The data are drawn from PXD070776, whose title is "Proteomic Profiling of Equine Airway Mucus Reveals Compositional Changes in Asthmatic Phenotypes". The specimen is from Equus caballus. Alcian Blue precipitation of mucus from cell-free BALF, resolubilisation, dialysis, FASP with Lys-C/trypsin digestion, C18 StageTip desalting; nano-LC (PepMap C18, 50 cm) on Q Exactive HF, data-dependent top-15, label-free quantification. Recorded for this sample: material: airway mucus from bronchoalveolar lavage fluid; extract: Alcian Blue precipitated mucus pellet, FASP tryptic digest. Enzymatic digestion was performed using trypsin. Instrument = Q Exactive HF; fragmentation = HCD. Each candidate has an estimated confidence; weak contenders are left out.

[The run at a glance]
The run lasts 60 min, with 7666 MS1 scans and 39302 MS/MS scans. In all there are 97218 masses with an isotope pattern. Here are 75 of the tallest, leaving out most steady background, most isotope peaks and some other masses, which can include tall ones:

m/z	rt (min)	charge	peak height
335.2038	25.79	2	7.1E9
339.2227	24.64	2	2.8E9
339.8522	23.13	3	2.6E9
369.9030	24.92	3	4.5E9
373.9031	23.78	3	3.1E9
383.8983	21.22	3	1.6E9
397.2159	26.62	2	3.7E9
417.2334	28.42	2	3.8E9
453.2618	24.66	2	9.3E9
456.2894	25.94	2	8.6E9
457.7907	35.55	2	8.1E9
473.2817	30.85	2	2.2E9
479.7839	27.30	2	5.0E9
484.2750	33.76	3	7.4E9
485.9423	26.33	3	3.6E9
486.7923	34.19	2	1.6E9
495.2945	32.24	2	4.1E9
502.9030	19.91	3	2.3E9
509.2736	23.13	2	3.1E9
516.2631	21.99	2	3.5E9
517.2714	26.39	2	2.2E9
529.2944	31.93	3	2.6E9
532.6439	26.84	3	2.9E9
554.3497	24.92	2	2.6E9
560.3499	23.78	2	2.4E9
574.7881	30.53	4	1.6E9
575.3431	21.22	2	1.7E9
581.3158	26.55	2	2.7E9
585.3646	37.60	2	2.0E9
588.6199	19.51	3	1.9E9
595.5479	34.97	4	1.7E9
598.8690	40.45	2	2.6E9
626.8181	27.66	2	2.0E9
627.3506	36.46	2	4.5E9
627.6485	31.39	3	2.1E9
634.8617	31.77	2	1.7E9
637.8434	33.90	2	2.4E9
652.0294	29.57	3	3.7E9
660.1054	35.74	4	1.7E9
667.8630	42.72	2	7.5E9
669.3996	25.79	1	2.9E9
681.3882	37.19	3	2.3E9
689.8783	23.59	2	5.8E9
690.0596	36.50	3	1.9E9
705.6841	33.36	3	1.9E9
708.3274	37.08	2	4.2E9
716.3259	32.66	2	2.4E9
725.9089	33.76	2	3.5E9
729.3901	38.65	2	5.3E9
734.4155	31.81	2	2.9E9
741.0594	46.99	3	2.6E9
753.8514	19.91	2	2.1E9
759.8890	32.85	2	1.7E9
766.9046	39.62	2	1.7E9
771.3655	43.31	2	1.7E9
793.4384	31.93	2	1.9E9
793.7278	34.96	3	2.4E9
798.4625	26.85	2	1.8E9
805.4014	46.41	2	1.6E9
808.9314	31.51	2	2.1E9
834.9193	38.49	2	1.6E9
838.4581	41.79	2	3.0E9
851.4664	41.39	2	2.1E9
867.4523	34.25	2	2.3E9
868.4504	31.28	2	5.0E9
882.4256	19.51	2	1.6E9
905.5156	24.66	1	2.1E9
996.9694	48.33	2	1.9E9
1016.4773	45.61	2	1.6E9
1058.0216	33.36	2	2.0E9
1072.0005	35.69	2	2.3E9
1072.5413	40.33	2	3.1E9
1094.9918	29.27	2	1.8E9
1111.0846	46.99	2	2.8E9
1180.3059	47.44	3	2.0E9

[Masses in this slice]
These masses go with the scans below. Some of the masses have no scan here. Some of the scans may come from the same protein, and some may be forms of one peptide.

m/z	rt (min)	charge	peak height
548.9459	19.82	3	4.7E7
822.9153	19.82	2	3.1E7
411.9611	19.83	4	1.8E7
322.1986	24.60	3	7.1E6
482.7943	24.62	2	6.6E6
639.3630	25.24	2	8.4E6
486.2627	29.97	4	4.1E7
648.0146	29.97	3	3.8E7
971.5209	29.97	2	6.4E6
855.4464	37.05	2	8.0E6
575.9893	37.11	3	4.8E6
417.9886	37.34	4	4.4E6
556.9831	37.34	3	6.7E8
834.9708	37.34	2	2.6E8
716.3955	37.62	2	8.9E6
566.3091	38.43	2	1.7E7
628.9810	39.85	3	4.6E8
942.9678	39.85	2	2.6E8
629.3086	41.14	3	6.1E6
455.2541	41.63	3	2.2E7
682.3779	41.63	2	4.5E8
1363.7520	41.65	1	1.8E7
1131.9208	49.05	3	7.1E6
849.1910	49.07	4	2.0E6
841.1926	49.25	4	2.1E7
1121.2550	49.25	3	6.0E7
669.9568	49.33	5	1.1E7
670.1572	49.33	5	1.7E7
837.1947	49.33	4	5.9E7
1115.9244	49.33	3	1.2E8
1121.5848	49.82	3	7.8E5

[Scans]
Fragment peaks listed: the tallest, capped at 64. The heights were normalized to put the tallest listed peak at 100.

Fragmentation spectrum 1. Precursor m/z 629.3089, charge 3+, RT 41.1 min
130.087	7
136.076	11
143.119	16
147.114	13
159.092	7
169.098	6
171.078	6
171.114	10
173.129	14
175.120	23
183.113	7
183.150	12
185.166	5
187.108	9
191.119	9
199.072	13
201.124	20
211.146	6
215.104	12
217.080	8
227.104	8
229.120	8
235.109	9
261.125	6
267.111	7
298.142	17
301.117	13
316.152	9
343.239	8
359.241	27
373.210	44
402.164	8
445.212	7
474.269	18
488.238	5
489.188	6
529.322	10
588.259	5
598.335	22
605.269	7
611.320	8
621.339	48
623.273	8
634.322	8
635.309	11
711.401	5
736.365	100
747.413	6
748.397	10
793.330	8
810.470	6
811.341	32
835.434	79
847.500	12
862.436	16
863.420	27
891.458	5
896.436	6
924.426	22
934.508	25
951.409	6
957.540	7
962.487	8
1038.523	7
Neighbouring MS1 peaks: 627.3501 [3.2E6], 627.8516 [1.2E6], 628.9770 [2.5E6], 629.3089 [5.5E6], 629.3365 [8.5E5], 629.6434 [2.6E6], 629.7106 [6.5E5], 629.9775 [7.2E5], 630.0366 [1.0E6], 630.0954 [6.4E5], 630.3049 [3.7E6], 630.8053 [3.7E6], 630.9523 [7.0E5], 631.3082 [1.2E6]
Peak identities: 147.114 -> y1 +K; 373.210 -> y3 +PE; 187.108 -> y3++; 488.238 -> y4 +N[+0.9840]; 635.309 -> y5 +F; 748.397 -> y6 +L; 863.420 -> y7 +D; 962.487 -> y8 +V; 267.111 -> b2 +EH; 623.273 -> b5 +LQD; 811.341 -> b7 +MG; 924.426 -> b8 +L; 130.087 -> y1-NH3; 605.269 -> b5-H2O; 793.330 -> b7-H2O; 896.436 -> a8
Candidates, best first:
* EHLQDMGLVDLFN[+0.9840]PEK 99%
Source protein: Antithrombin-III (SERPINC1, A0A9L0S3J2)

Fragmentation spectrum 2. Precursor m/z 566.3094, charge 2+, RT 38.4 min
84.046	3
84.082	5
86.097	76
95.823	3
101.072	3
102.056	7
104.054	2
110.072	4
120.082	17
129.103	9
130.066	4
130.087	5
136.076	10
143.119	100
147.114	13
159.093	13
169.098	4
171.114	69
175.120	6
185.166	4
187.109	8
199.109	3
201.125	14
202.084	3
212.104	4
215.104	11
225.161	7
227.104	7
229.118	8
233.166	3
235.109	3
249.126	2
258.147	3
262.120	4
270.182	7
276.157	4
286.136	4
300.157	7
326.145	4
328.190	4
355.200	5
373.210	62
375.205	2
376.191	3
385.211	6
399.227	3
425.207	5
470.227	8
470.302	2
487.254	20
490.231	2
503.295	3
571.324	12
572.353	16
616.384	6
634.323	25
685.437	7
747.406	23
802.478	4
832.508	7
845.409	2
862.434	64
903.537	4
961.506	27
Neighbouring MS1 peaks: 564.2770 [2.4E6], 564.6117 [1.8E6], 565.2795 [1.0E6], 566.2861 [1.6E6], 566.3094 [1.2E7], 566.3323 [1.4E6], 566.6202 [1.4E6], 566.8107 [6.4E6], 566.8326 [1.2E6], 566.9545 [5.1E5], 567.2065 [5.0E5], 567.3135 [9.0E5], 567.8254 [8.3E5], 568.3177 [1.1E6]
Peak identities: 147.114 -> y1 +K; 276.157 -> y2 +E; 373.210 -> y3 +P; 487.254 -> y4 +N; 634.323 -> y5 +F; 747.406 -> y6 +L; 862.434 -> y7 +D; 961.506 -> y8 +V; 171.114 -> b2 +GL; 270.182 -> b3 +V; 385.211 -> b4 +D; 129.103 -> y1-H2O; 130.087 -> y1-NH3; 258.147 -> y2-H2O; 355.200 -> y3-H2O; 470.227 -> y4-NH3; 845.409 -> y7-NH3; 143.119 -> a2; 187.109 -> int(VD-CO); 199.109 -> int(PE-CO); 201.125 -> int(DL-CO); 212.104 -> int(NP); 215.104 -> int(VD); 227.104 -> int(PE); 229.118 -> int(DL); 262.120 -> int(FN); 328.190 -> int(LVD); 375.205 -> int(LFN); 376.191 -> int(DLF); 490.231 -> int(DLFN); 84.046 -> imm(E-H2O); 84.082 -> imm(K-NH3); 86.097 -> imm(L/I); 102.056 -> imm(E); 120.082 -> imm(F)
Candidates, best first:
* GLVDLFNPEK 99%
Source protein: Antithrombin-III (SERPINC1, A0A9L0S3J2)

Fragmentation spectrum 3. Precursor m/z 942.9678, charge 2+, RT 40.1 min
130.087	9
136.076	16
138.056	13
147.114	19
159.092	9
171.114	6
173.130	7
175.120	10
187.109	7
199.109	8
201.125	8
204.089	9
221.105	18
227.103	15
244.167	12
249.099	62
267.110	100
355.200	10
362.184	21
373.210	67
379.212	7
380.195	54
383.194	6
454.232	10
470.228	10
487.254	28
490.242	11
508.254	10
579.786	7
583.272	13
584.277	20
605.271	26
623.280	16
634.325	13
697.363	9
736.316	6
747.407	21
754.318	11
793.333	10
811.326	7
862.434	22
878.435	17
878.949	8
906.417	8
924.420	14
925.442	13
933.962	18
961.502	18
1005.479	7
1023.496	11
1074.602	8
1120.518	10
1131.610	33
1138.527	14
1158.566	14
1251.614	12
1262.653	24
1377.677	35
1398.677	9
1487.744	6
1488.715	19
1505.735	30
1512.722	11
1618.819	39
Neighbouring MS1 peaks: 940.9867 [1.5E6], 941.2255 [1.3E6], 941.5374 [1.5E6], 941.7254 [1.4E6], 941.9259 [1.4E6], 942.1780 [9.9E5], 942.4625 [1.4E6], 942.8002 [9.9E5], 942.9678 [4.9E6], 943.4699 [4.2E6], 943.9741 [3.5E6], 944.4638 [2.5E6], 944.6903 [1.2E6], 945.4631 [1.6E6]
Compared with scan 1, this peptide measures about 0.98 Da lighter. Shared peaks include that scan's b2, b5, b8, y1 and y3. Moved by the same mass: scan 1's y4 to 487.254, y5 to 634.325, y6 to 747.407, y7 to 862.434, y8 to 961.502.
Peak identities: 147.114 -> y1 +K; 373.210 -> y3 +PE; 487.254 -> y4 +N; 634.325 -> y5 +F; 747.407 -> y6 +L; 862.434 -> y7 +D; 961.502 -> y8 +V; 1131.610 -> y10 +GL; 1262.653 -> y11 +M; 1377.677 -> y12 +D; 1505.735 -> y13 +Q; 1618.819 -> y14 +L; 267.110 -> b2 +EH; 380.195 -> b3 +L; 508.254 -> b4 +Q; 623.280 -> b5 +D; 754.318 -> b6 +M; 924.420 -> b8 +GL; 1023.496 -> b9 +V; 1138.527 -> b10 +D; 1251.614 -> b11 +L; 1398.677 -> b12 +F; 1512.722 -> b13 +N; 130.087 -> y1-NH3; 355.200 -> y3-H2O; 470.228 -> y4-NH3; 1488.715 -> y13-NH3; 249.099 -> b2-H2O; 362.184 -> b3-H2O; 490.242 -> b4-H2O; 605.271 -> b5-H2O; 736.316 -> b6-H2O; 793.333 -> b7-H2O; 906.417 -> b8-H2O; 1005.479 -> b9-H2O; 1120.518 -> b10-H2O; 933.962 -> precursor-H2O++; 171.114 -> int(GL); 199.109 -> int(PE-CO); 227.103 -> int(PE); 379.212 -> int(HLQ)
Candidates, best first:
* EHLQDMGLVDLFNPEK 99%
Source protein: Antithrombin-III (SERPINC1, A0A9L0S3J2)

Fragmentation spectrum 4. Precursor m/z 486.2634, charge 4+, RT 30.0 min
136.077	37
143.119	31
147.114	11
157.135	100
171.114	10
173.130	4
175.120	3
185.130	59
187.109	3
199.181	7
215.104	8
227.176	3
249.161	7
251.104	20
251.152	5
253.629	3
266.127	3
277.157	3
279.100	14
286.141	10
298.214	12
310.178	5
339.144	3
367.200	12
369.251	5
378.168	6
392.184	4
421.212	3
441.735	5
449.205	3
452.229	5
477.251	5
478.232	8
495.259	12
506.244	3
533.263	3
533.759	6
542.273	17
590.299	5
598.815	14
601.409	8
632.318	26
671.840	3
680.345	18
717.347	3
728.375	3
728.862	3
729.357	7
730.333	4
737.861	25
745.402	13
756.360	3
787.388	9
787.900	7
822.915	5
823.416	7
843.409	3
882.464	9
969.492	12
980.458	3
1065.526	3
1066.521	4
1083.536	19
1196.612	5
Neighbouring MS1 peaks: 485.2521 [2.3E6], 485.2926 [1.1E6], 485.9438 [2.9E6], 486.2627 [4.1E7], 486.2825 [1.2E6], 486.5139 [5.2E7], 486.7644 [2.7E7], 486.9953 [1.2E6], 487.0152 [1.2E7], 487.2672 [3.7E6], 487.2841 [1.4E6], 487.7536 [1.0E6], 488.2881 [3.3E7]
Peak identities: 147.114 -> y1 +K; 310.178 -> y2 +Y; 367.200 -> y3 +G; 495.259 -> y4 +Q; 632.318 -> y5 +H; 745.402 -> y6 +I; 882.464 -> y7 +H; 441.735 -> y7++; 969.492 -> y8 +S; 1083.536 -> y9 +N; 542.273 -> y9++; 1196.612 -> y10 +I; 598.815 -> y10++; 680.345 -> y11++ +Y; 737.861 -> y12++ +D; 787.388 -> y13++ +V; 822.915 -> y14++ +A; 185.130 -> b2 +AL; 298.214 -> b3 +L; 369.251 -> b4 +A; 477.251 -> y4-H2O; 478.232 -> y4-NH3; 728.375 -> y6-NH3; 1065.526 -> y9-H2O; 1066.521 -> y9-NH3; 533.263 -> y9-H2O++; 533.759 -> y9-NH3++; 590.299 -> y10-NH3++; 671.840 -> y11-NH3++; 728.862 -> y12-H2O++; 157.135 -> a2; 143.119 -> int(AV-CO); 171.114 -> int(AV); 187.109 -> int(VD-CO); 199.181 -> int(LL-CO); 215.104 -> int(VD); 227.176 -> int(LL); 249.161 -> int(YI-CO); 251.104 -> int(DY-CO); 251.152 -> int(HI); 266.127 -> int(HQ); 277.157 -> int(YI); 279.100 -> int(DY); 286.141 -> int(AVD); 339.144 -> int(NSH); 378.168 -> int(VDY); 392.184 -> int(DYI); 449.205 -> int(AVDY); 452.229 -> int(INSH); 136.077 -> imm(Y); 823.416 -> y14++ 13C
Candidates, best first:
* ALLAVDYINSHIHQGYK 99%
Source protein: Alpha-2-HS-glycoprotein (AHSG, A0A5F5Q0V8)

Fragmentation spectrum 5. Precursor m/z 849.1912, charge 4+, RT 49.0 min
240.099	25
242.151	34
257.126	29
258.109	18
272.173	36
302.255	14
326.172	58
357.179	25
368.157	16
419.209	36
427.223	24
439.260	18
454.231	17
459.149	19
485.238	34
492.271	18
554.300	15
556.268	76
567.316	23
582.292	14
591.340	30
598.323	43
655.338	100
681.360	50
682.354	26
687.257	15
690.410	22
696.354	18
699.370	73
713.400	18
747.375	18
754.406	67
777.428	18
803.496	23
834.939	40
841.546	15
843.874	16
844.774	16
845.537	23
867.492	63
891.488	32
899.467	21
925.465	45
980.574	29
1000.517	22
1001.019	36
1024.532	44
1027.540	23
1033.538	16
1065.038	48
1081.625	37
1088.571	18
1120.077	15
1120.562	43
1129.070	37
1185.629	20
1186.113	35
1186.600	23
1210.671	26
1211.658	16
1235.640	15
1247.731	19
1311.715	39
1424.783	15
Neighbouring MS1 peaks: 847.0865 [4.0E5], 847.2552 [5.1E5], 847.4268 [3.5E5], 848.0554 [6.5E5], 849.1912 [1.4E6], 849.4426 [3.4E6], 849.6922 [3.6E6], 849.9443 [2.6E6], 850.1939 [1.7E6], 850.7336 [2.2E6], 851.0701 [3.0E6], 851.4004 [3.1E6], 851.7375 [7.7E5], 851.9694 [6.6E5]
Peak identities: 272.173 -> y2 +PR; 419.209 -> y3 +M[+15.9949]; 556.268 -> y4 +H; 655.338 -> y5 +V; 754.406 -> y6 +V; 867.492 -> y7 +L; 980.574 -> y8 +L; 1081.625 -> y9 +T; 1210.671 -> y10 +E; 1311.715 -> y11 +T; 777.428 -> y13++ +EL; 834.939 -> y14++ +D; 891.488 -> y15++ +L; 1000.517 -> y16++ +W[+31.9898]; 1065.038 -> y17++ +E; 1129.070 -> y18++ +Q; 357.179 -> b3 +VEQ; 485.238 -> b4 +Q; 598.323 -> b5 +L; 699.370 -> b6 +T; 925.465 -> b8 +PE; 1024.532 -> b9 +V; 492.271 -> y4-CH4SO; 591.340 -> y5-CH4SO; 690.410 -> y6-CH4SO; 803.496 -> y7-CH4SO; 1120.562 -> y18-NH3++; 681.360 -> b6-H2O; 240.099 -> int(EQ-H2O); 242.151 -> int(QL); 257.126 -> int(QQ); 258.109 -> int(EQ); 326.172 -> int(PEV); 427.223 -> int(TPEV); 439.260 -> int(PEVL); 567.316 -> int(PEVLQ); 1001.019 -> y16++ 13C
Candidates, best first:
* VEQQLTPEVLQEW[+31.9898]LDELTETLLVVHM[+15.9949]PR 90%
Source protein: Antithrombin-III (SERPINC1, A0A9L0S3J2)

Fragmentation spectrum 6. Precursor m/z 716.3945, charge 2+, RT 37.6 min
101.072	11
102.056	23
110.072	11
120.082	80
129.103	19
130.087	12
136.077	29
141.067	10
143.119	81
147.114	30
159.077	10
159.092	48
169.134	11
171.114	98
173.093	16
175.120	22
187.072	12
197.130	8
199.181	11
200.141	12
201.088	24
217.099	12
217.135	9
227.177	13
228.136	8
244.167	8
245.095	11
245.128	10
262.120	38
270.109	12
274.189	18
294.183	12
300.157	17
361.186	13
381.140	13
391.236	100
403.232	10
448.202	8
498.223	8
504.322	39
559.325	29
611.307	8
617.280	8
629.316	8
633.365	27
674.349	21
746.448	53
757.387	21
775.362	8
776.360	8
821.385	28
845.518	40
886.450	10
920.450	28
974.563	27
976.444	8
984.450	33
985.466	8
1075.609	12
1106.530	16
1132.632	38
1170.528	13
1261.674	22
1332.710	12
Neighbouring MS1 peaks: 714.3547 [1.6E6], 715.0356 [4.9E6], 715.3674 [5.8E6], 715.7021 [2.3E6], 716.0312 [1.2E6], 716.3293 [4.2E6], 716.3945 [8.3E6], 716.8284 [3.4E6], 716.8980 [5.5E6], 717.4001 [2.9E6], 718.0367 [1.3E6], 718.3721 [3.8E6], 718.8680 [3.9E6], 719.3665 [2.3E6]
Peak identities: 147.114 -> y1 +K; 294.183 -> y2 +F; 391.236 -> y3 +P; 504.322 -> y4 +L; 633.365 -> y5 +E; 746.448 -> y6 +I; 845.518 -> y7 +V; 974.563 -> y8 +Q[+0.9840]; 1075.609 -> y9 +T; 1132.632 -> y10 +G; 1261.674 -> y11 +E; 1332.710 -> y12 +A; 171.114 -> b2 +VA; 300.157 -> b3 +E; 129.103 -> y1-H2O; 130.087 -> y1-NH3; 143.119 -> a2; 141.067 -> int(GT-H2O); 159.077 -> int(GT); 173.093 -> int(AE-CO); 187.072 -> int(EG); 201.088 -> int(AE); 217.135 -> int(PF-CO); 245.128 -> int(PF); 102.056 -> imm(E); 120.082 -> imm(F)
Candidates, best first:
* VAEGTQ[+0.9840]VIELPFK 99%
Source protein: Antithrombin-III (SERPINC1, A0A9L0S3J2)

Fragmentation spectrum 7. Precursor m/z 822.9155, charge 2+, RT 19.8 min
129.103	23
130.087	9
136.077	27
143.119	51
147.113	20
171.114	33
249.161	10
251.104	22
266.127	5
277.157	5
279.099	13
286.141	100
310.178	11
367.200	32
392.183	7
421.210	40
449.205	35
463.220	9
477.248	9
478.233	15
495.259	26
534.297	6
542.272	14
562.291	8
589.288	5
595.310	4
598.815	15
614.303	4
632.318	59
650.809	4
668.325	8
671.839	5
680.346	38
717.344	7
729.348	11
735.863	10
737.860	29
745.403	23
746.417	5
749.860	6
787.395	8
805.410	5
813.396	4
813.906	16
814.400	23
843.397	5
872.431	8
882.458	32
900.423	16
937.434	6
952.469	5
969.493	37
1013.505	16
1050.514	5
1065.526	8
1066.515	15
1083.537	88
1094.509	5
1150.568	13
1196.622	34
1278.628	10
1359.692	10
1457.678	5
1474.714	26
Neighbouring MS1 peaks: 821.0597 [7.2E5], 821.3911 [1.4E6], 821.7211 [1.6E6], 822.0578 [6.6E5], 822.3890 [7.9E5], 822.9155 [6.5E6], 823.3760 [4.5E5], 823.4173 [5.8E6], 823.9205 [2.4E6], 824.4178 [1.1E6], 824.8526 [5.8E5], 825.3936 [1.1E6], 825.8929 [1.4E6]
Relative to scan 4, the neutral mass is about 297.21 Da lighter. The peaks in common include scan 4's y8, y9, y9++, y10, y10++, y11++, y12++ and y13++.
Peak identities: 147.113 -> y1 +K; 310.178 -> y2 +Y; 367.200 -> y3 +G; 495.259 -> y4 +Q; 632.318 -> y5 +H; 745.403 -> y6 +I; 882.458 -> y7 +H; 969.493 -> y8 +S; 1083.537 -> y9 +N; 542.272 -> y9++; 1196.622 -> y10 +I; 598.815 -> y10++; 1359.692 -> y11 +Y; 680.346 -> y11++; 1474.714 -> y12 +D; 737.860 -> y12++; 787.395 -> y13++ +V; 171.114 -> b2 +AV; 286.141 -> b3 +D; 449.205 -> b4 +Y; 562.291 -> b5 +I; 900.423 -> b8 +NSH; 1013.505 -> b9 +I; 1150.568 -> b10 +H; 1278.628 -> b11 +Q; 668.325 -> b12++ +G; 749.860 -> b13++ +Y; 129.103 -> y1-H2O; 130.087 -> y1-NH3; 477.248 -> y4-H2O; 478.233 -> y4-NH3; 952.469 -> y8-NH3; 1065.526 -> y9-H2O; 1066.515 -> y9-NH3; 671.839 -> y11-NH3++; 1457.678 -> y12-NH3; 729.348 -> y12-NH3++; 143.119 -> a2; 421.210 -> a4; 534.297 -> a5; 872.431 -> a8; 813.906 -> precursor-H2O++; 814.400 -> precursor-NH3++; 249.161 -> int(YI-CO); 251.104 -> int(DY-CO); 266.127 -> int(HQ); 277.157 -> int(YI); 279.099 -> int(DY); 392.183 -> int(DYI); 136.077 -> imm(Y)
Candidates, best first:
* AVDYINSHIHQGYK 99%
Source protein: Alpha-2-HS-glycoprotein (AHSG, A0A5F5Q0V8)

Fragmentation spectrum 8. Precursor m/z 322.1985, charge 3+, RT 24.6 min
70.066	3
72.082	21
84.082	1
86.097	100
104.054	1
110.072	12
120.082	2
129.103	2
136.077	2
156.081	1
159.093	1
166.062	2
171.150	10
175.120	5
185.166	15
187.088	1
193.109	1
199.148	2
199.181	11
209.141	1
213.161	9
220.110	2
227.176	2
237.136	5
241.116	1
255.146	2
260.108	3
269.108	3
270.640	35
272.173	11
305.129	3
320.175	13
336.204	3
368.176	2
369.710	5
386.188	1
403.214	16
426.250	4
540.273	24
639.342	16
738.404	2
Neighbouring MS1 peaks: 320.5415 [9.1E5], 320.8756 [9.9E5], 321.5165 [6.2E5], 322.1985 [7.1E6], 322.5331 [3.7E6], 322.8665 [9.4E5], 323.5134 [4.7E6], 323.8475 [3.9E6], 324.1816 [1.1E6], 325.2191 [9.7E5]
Peak identities: 175.120 -> y1 +R; 272.173 -> y2 +P; 403.214 -> y3 +M; 540.273 -> y4 +H; 270.640 -> y4++; 639.342 -> y5 +V; 320.175 -> y5++; 369.710 -> y6++ +V; 426.250 -> y7++ +L; 227.176 -> b2 +LL; 255.146 -> y2-NH3; 386.188 -> y3-NH3; 199.181 -> a2; 185.166 -> int(LV-CO); 209.141 -> int(VH-CO); 213.161 -> int(LV); 237.136 -> int(VH); 269.108 -> int(HM); 336.204 -> int(VVH); 368.176 -> int(VHM); 70.066 -> imm(P); 72.082 -> imm(V); 86.097 -> imm(L/I); 104.054 -> imm(M); 110.072 -> imm(H)
Candidates, best first:
* LLVVHMPR 99%
Source protein: Antithrombin-III (SERPINC1, A0A9L0S3J2)

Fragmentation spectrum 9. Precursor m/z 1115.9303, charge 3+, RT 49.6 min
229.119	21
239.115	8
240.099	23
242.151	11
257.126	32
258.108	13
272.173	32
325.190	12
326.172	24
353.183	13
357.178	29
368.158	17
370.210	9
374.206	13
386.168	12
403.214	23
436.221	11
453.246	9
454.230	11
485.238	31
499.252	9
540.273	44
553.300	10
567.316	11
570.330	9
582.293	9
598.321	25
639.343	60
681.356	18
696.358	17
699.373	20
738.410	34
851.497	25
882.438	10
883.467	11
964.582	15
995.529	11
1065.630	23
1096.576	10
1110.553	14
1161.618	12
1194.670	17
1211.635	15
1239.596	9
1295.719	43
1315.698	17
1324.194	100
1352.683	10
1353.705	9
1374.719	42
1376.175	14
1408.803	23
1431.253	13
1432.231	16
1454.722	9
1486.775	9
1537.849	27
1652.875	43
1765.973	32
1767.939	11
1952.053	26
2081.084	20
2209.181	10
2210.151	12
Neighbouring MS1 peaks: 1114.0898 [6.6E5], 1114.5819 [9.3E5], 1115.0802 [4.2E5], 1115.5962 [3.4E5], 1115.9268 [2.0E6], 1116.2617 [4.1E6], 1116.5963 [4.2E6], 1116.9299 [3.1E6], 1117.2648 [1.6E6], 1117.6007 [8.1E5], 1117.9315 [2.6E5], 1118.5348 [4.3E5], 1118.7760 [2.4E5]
Compared with scan 8, this peptide measures about 2381.20 Da heavier. The peaks in common include scan 8's y2, y3, y4 and y5.
Peak identities: 272.173 -> y2 +PR; 403.214 -> y3 +M; 540.273 -> y4 +H; 639.343 -> y5 +V; 738.410 -> y6 +V; 851.497 -> y7 +L; 964.582 -> y8 +L; 1065.630 -> y9 +T; 1194.670 -> y10 +E; 1295.719 -> y11 +T; 1408.803 -> y12 +L; 1537.849 -> y13 +E; 1652.875 -> y14 +D; 1765.973 -> y15 +L; 1952.053 -> y16 +W; 2081.084 -> y17 +E; 1161.618 -> y19++ +LQ; 1324.194 -> y22++ +PEV; 1374.719 -> y23++ +T; 229.119 -> b2 +VE; 357.178 -> b3 +Q; 485.238 -> b4 +Q; 598.321 -> b5 +L; 699.373 -> b6 +T; 1315.698 -> y22-NH3++; 1486.775 -> y25-NH3++; 681.356 -> b6-H2O; 570.330 -> a5; 240.099 -> int(EQ-H2O); 242.151 -> int(QL); 257.126 -> int(QQ); 258.108 -> int(EQ); 326.172 -> int(PEV); 368.158 -> int(EQQ-H2O); 370.210 -> int(QQL); 386.168 -> int(EQQ); 499.252 -> int(EQQL); 567.316 -> int(PEVLQ); 696.358 -> int(PEVLQE)
Candidates, best first:
* VEQQLTPEVLQEWLDELTETLLVVHMPR 99%
Source protein: Antithrombin-III (SERPINC1, A0A9L0S3J2)

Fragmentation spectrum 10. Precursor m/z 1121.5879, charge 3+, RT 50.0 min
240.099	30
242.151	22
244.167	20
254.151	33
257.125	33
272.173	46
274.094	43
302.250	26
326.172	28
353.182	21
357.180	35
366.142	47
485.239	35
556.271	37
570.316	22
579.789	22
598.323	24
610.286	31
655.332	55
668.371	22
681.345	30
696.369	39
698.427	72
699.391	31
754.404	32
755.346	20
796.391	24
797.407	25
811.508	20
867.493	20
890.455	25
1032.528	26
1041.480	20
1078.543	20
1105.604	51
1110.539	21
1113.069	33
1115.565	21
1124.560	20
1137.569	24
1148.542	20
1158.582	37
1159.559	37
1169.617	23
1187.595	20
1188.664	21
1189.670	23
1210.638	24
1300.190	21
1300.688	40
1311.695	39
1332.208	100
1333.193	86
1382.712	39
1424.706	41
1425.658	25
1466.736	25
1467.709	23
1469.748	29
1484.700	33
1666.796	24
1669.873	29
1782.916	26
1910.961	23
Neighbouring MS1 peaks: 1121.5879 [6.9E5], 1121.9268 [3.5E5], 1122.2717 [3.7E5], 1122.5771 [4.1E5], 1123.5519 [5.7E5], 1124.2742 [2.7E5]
Peak identities: 272.173 -> y2 +PR; 556.271 -> y4 +HM[+15.9949]; 655.332 -> y5 +V; 754.404 -> y6 +V; 867.493 -> y7 +L; 1311.695 -> y11; 1113.069 -> y18++; 1169.617 -> y19++ +L; 1332.208 -> y22++ +PEV; 1382.712 -> y23++ +T; 357.180 -> b3 +VEQ; 485.239 -> b4 +Q; 598.323 -> b5 +L; 1300.190 -> y22-CH4SO++; 681.345 -> b6-H2O; 1115.565 -> precursor-NH3+++; 326.172 -> int(PEV); 1300.688 -> y22-CH4SO++ 13C
Candidates, best first:
* VEQQLTPEVLQEWLDELTETLLVVHM[+15.9949]PR picked at isotope +1 90%
Source protein: Antithrombin-III (SERPINC1, A0A9L0S3J2)

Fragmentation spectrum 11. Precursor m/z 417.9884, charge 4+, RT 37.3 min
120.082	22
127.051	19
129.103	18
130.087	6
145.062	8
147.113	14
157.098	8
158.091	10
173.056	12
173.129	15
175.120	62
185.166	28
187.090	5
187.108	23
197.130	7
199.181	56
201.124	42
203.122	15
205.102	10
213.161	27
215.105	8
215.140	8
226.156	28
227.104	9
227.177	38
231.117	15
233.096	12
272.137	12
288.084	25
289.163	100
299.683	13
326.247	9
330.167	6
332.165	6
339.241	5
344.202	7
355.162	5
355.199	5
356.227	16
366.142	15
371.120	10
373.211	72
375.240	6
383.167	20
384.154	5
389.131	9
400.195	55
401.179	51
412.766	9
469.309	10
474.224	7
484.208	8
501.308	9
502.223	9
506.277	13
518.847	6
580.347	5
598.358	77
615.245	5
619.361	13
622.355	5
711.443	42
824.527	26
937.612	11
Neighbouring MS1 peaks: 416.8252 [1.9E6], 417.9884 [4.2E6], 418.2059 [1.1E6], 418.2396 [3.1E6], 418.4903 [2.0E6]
Peak identities: 147.113 -> y1 +K; 373.211 -> y3 +PE; 187.108 -> y3++; 501.308 -> y4 +K; 598.358 -> y5 +P; 299.683 -> y5++; 711.443 -> y6 +L; 356.227 -> y6++; 824.527 -> y7 +I; 412.766 -> y7++; 937.612 -> y8 +L; 469.309 -> y8++; 518.847 -> y9++ +V; 173.056 -> b2 +GD; 288.084 -> b3 +D; 129.103 -> y1-H2O; 130.087 -> y1-NH3; 355.199 -> y3-H2O; 580.347 -> y5-H2O; 484.208 -> b5-H2O; 615.245 -> b6-H2O; 145.062 -> a2; 326.247 -> int(VLI); 330.167 -> int(DIT); 332.165 -> int(TMV); 339.241 -> int(LPK); 344.202 -> int(MVL)
Candidates, best first:
* GDDITMVLILPKPEK 99%
Source protein: Antithrombin-III (SERPINC1, A0A9L0S3J2)

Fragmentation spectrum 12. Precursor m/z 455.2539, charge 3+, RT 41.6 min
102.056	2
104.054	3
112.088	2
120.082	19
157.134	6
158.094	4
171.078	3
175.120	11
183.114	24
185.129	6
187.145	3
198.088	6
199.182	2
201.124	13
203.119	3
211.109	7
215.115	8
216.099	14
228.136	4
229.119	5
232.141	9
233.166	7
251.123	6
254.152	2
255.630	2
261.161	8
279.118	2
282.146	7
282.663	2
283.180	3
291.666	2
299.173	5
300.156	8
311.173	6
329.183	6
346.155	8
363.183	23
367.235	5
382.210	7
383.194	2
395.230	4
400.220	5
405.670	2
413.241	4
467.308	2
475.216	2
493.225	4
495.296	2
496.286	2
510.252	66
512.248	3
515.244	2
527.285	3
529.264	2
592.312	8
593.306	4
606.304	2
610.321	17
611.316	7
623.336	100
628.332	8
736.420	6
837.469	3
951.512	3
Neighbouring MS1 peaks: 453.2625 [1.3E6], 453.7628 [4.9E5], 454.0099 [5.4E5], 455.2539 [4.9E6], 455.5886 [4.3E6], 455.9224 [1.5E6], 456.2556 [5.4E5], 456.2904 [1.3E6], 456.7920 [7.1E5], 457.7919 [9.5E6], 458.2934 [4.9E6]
Peak identities: 175.120 -> y1 +R; 232.141 -> y2 +G; 363.183 -> y3 +M; 510.252 -> y4 +F; 255.630 -> y4++; 623.336 -> y5 +I; 736.420 -> y6 +I; 837.469 -> y7 +T; 951.512 -> y8 +N; 229.119 -> b2 +EV; 300.156 -> b3 +A; 413.241 -> b4 +L; 527.285 -> b5 +N; 628.332 -> b6 +T; 158.094 -> y1-NH3; 215.115 -> y2-NH3; 346.155 -> y3-NH3; 493.225 -> y4-NH3; 606.304 -> y5-NH3; 211.109 -> b2-H2O; 282.146 -> b3-H2O; 395.230 -> b4-H2O; 610.321 -> b6-H2O; 102.056 -> a1; 201.124 -> a2; 157.134 -> int(AL-CO); 185.129 -> int(AL); 198.088 -> int(NT-H2O); 216.099 -> int(NT); 228.136 -> int(LN); 233.166 -> int(IF-CO); 251.123 -> int(FM-CO); 261.161 -> int(IF); 279.118 -> int(FM); 299.173 -> int(ALN); 311.173 -> int(LNT-H2O); 329.183 -> int(LNT); 400.220 -> int(ALNT); 104.054 -> imm(M); 112.088 -> imm(R-NH3); 120.082 -> imm(F)
Candidates, best first:
* EVALNTIIFMGR 99%
Source protein: Antithrombin-III (SERPINC1, A0A9L0S3J2)

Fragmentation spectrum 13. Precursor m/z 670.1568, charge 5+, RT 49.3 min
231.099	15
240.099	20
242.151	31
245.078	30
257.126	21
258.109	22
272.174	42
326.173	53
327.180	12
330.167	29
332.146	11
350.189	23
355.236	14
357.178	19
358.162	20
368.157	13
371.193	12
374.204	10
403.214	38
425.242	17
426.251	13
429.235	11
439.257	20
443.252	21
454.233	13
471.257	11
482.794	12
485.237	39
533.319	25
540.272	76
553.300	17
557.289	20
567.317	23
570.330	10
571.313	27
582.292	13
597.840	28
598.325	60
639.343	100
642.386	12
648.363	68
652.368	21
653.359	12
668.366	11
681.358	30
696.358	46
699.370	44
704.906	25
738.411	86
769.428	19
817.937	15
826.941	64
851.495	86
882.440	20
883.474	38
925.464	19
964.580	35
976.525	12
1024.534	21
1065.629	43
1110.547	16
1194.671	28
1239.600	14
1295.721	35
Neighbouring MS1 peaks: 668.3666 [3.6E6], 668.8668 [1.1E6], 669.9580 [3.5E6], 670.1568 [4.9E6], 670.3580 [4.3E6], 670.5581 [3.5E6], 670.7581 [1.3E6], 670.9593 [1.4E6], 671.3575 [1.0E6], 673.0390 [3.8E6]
Peak identities: 272.174 -> y2 +PR; 403.214 -> y3 +M; 540.272 -> y4 +H; 639.343 -> y5 +V; 738.411 -> y6 +V; 851.495 -> y7 +L; 426.251 -> y7++; 964.580 -> y8 +L; 482.794 -> y8++; 1065.629 -> y9 +T; 533.319 -> y9++; 1194.671 -> y10 +E; 597.840 -> y10++; 1295.721 -> y11 +T; 648.363 -> y11++; 704.906 -> y12++ +L; 769.428 -> y13++ +E; 826.941 -> y14++ +D; 976.525 -> y16++ +WL; 357.178 -> b3 +VEQ; 485.237 -> b4 +Q; 598.325 -> b5 +L; 699.370 -> b6 +T; 925.464 -> b8 +PE; 1024.534 -> b9 +V; 817.937 -> y14-H2O++; 681.358 -> b6-H2O; 570.330 -> a5; 231.099 -> int(TE); 240.099 -> int(EQ-H2O); 242.151 -> int(QL); 245.078 -> int(DE); 257.126 -> int(QQ); 258.109 -> int(EQ); 326.173 -> int(PEV); 332.146 -> int(TET); 358.162 -> int(LDE); 371.193 -> int(LQE); 439.257 -> int(PEVL); 471.257 -> int(QQLT); 567.317 -> int(PEVLQ); 696.358 -> int(PEVLQE)
Candidates, best first:
* VEQQLTPEVLQEWLDELTETLLVVHMPR picked at isotope +1 95%
* VEQQLTPEVLQ[+0.9840]EWLDELTETLLVVHMPR 5%
Either deamidation, or the instrument picked a heavier isotope.
Source protein: Antithrombin-III (SERPINC1, A0A9L0S3J2)

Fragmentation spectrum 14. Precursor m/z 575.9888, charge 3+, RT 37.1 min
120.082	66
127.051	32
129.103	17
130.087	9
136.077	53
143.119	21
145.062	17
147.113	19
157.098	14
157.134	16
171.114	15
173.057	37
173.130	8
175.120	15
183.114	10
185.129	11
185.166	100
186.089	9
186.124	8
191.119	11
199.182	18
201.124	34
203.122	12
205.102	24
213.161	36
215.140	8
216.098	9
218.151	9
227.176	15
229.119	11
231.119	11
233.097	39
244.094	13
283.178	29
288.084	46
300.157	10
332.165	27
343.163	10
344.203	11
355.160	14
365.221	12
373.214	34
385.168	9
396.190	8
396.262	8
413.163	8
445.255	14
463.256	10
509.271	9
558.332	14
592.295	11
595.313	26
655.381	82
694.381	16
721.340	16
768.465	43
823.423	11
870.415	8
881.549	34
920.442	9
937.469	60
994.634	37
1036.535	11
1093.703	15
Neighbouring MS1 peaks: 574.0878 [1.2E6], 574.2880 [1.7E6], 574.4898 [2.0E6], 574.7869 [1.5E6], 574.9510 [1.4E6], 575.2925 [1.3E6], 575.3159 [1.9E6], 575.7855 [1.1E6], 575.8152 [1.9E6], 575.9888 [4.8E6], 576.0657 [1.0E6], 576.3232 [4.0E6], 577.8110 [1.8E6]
Relative to scan 11, the neutral mass is about 57.02 Da heavier. The peaks in common include scan 11's b2, b3, y1 and y3. Shifted by that mass: that scan's y4 to 558.332, y5 to 655.381, y6 to 768.465, y7 to 881.549, y8 to 994.634.
Peak identities: 147.113 -> y1 +K; 373.214 -> y3 +PE; 558.332 -> y4 +K[+57.0215]; 655.381 -> y5 +P; 768.465 -> y6 +L; 881.549 -> y7 +I; 994.634 -> y8 +L; 1093.703 -> y9 +V; 173.057 -> b2 +GD; 288.084 -> b3 +D; 129.103 -> y1-H2O; 130.087 -> y1-NH3; 145.062 -> a2; 332.165 -> int(TMV); 344.203 -> int(MVL); 396.262 -> int(LPK[+57.0215]); 509.271 -> int(PK[+57.0215]PE)
Candidates, best first:
* GDDITMVLILPK[+57.0215]PEK 90%
Source protein: Antithrombin-III (SERPINC1, A0A9L0S3J2)

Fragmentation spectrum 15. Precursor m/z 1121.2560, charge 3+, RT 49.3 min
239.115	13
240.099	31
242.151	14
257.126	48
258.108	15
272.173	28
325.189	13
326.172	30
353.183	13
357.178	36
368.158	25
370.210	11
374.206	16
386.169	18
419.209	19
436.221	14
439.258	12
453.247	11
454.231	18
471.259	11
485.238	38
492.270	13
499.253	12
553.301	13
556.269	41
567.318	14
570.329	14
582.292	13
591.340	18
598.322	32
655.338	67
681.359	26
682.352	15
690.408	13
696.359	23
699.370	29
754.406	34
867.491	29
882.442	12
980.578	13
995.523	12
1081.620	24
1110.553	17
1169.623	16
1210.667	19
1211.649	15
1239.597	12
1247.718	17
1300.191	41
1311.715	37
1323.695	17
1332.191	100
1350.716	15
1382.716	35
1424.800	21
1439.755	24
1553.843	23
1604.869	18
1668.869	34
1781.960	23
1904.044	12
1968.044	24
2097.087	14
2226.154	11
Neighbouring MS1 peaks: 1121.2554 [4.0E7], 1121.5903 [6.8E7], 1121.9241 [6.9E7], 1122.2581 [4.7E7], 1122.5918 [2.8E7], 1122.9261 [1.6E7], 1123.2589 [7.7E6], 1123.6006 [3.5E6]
Against scan 9, this peptide measures about 15.98 Da heavier. Recurring here: that scan's b3, b4, b5, b6 and y2. Moved by the same mass: that scan's y7 to 867.491, y8 to 980.578, y9 to 1081.620, y10 to 1210.667, y11 to 1311.715.
Peak identities: 272.173 -> y2 +PR; 419.209 -> y3 +M[+15.9949]; 556.269 -> y4 +H; 655.338 -> y5 +V; 754.406 -> y6 +V; 867.491 -> y7 +L; 980.578 -> y8 +L; 1081.620 -> y9 +T; 1210.667 -> y10 +E; 1311.715 -> y11 +T; 1424.800 -> y12 +L; 1553.843 -> y13 +E; 1668.869 -> y14 +D; 1781.960 -> y15 +L; 1968.044 -> y16 +W; 2097.087 -> y17 +E; 1169.623 -> y19++ +LQ; 1332.191 -> y22++ +PEV; 1382.716 -> y23++ +T; 357.178 -> b3 +VEQ; 485.238 -> b4 +Q; 598.322 -> b5 +L; 699.370 -> b6 +T; 492.270 -> y4-CH4SO; 591.340 -> y5-CH4SO; 690.408 -> y6-CH4SO; 1247.718 -> y11-CH4SO; 1604.869 -> y14-CH4SO; 1904.044 -> y16-CH4SO; 1300.191 -> y22-CH4SO++; 1323.695 -> y22-NH3++; 1350.716 -> y23-CH4SO++; 681.359 -> b6-H2O; 570.329 -> a5; 240.099 -> int(EQ-H2O); 242.151 -> int(QL); 257.126 -> int(QQ); 258.108 -> int(EQ); 326.172 -> int(PEV); 368.158 -> int(EQQ-H2O); 370.210 -> int(QQL); 386.169 -> int(EQQ); 439.258 -> int(PEVL); 471.259 -> int(QQLT); 499.253 -> int(EQQL); 567.318 -> int(PEVLQ); 696.359 -> int(PEVLQE)
Candidates, best first:
* VEQQLTPEVLQEWLDELTETLLVVHM[+15.9949]PR 99%
Source protein: Antithrombin-III (SERPINC1, A0A9L0S3J2)

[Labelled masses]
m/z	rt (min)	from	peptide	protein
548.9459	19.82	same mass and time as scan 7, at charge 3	AVDYINSHIHQGYK	AHSG
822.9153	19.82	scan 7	AVDYINSHIHQGYK	AHSG
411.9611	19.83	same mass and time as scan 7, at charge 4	AVDYINSHIHQGYK	AHSG
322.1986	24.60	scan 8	LLVVHMPR	SERPINC1
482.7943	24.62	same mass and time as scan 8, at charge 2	LLVVHMPR	SERPINC1
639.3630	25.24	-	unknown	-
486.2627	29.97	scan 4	ALLAVDYINSHIHQGYK	AHSG
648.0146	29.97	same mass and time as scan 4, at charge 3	ALLAVDYINSHIHQGYK	AHSG
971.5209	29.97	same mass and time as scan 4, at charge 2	ALLAVDYINSHIHQGYK	AHSG
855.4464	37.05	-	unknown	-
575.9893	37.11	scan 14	GDDITMVLILPK[+57.0215]PEK	SERPINC1
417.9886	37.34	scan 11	GDDITMVLILPKPEK	SERPINC1
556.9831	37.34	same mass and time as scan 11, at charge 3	GDDITMVLILPKPEK	SERPINC1
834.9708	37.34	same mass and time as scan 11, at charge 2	GDDITMVLILPKPEK	SERPINC1
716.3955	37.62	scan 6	VAEGTQ[+0.9840]VIELPFK	SERPINC1
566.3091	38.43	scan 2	GLVDLFNPEK	SERPINC1
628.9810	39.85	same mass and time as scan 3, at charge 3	EHLQDMGLVDLFNPEK	SERPINC1
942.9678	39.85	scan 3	EHLQDMGLVDLFNPEK	SERPINC1
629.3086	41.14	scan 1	EHLQDMGLVDLFN[+0.9840]PEK	SERPINC1
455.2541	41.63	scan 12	EVALNTIIFMGR	SERPINC1
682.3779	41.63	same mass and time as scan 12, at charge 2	EVALNTIIFMGR	SERPINC1
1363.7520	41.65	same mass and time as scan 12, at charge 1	EVALNTIIFMGR	SERPINC1
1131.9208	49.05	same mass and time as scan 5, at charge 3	VEQQLTPEVLQEW[+31.9898]LDELTETLLVVHM[+15.9949]PR	SERPINC1
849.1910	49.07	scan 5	VEQQLTPEVLQEW[+31.9898]LDELTETLLVVHM[+15.9949]PR	SERPINC1
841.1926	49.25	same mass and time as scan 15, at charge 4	VEQQLTPEVLQEWLDELTETLLVVHM[+15.9949]PR	SERPINC1
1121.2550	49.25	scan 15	VEQQLTPEVLQEWLDELTETLLVVHM[+15.9949]PR	SERPINC1
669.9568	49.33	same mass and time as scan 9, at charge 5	VEQQLTPEVLQEWLDELTETLLVVHMPR	SERPINC1
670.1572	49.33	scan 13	VEQQLTPEVLQEWLDELTETLLVVHMPR picked at isotope +1	SERPINC1
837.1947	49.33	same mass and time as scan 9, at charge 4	VEQQLTPEVLQEWLDELTETLLVVHMPR	SERPINC1
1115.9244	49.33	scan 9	VEQQLTPEVLQEWLDELTETLLVVHMPR	SERPINC1
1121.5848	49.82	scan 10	VEQQLTPEVLQEWLDELTETLLVVHM[+15.9949]PR picked at isotope +1	SERPINC1

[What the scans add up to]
- Scans 1, 2, 3, 5, 6, 8, 9, 10, 11, 12, 13, 14 and 15: 7 peptides of Antithrombin-III (SERPINC1, A0A9L0S3J2). These scans cover residues 357-384, 389-416, 427-442 and 508-519 of its 524 residues.
- Scans 4 and 7: 2 peptides of Alpha-2-HS-glycoprotein (AHSG, A0A5F5Q0V8). These scans cover residues 41-57 of its 363 residues.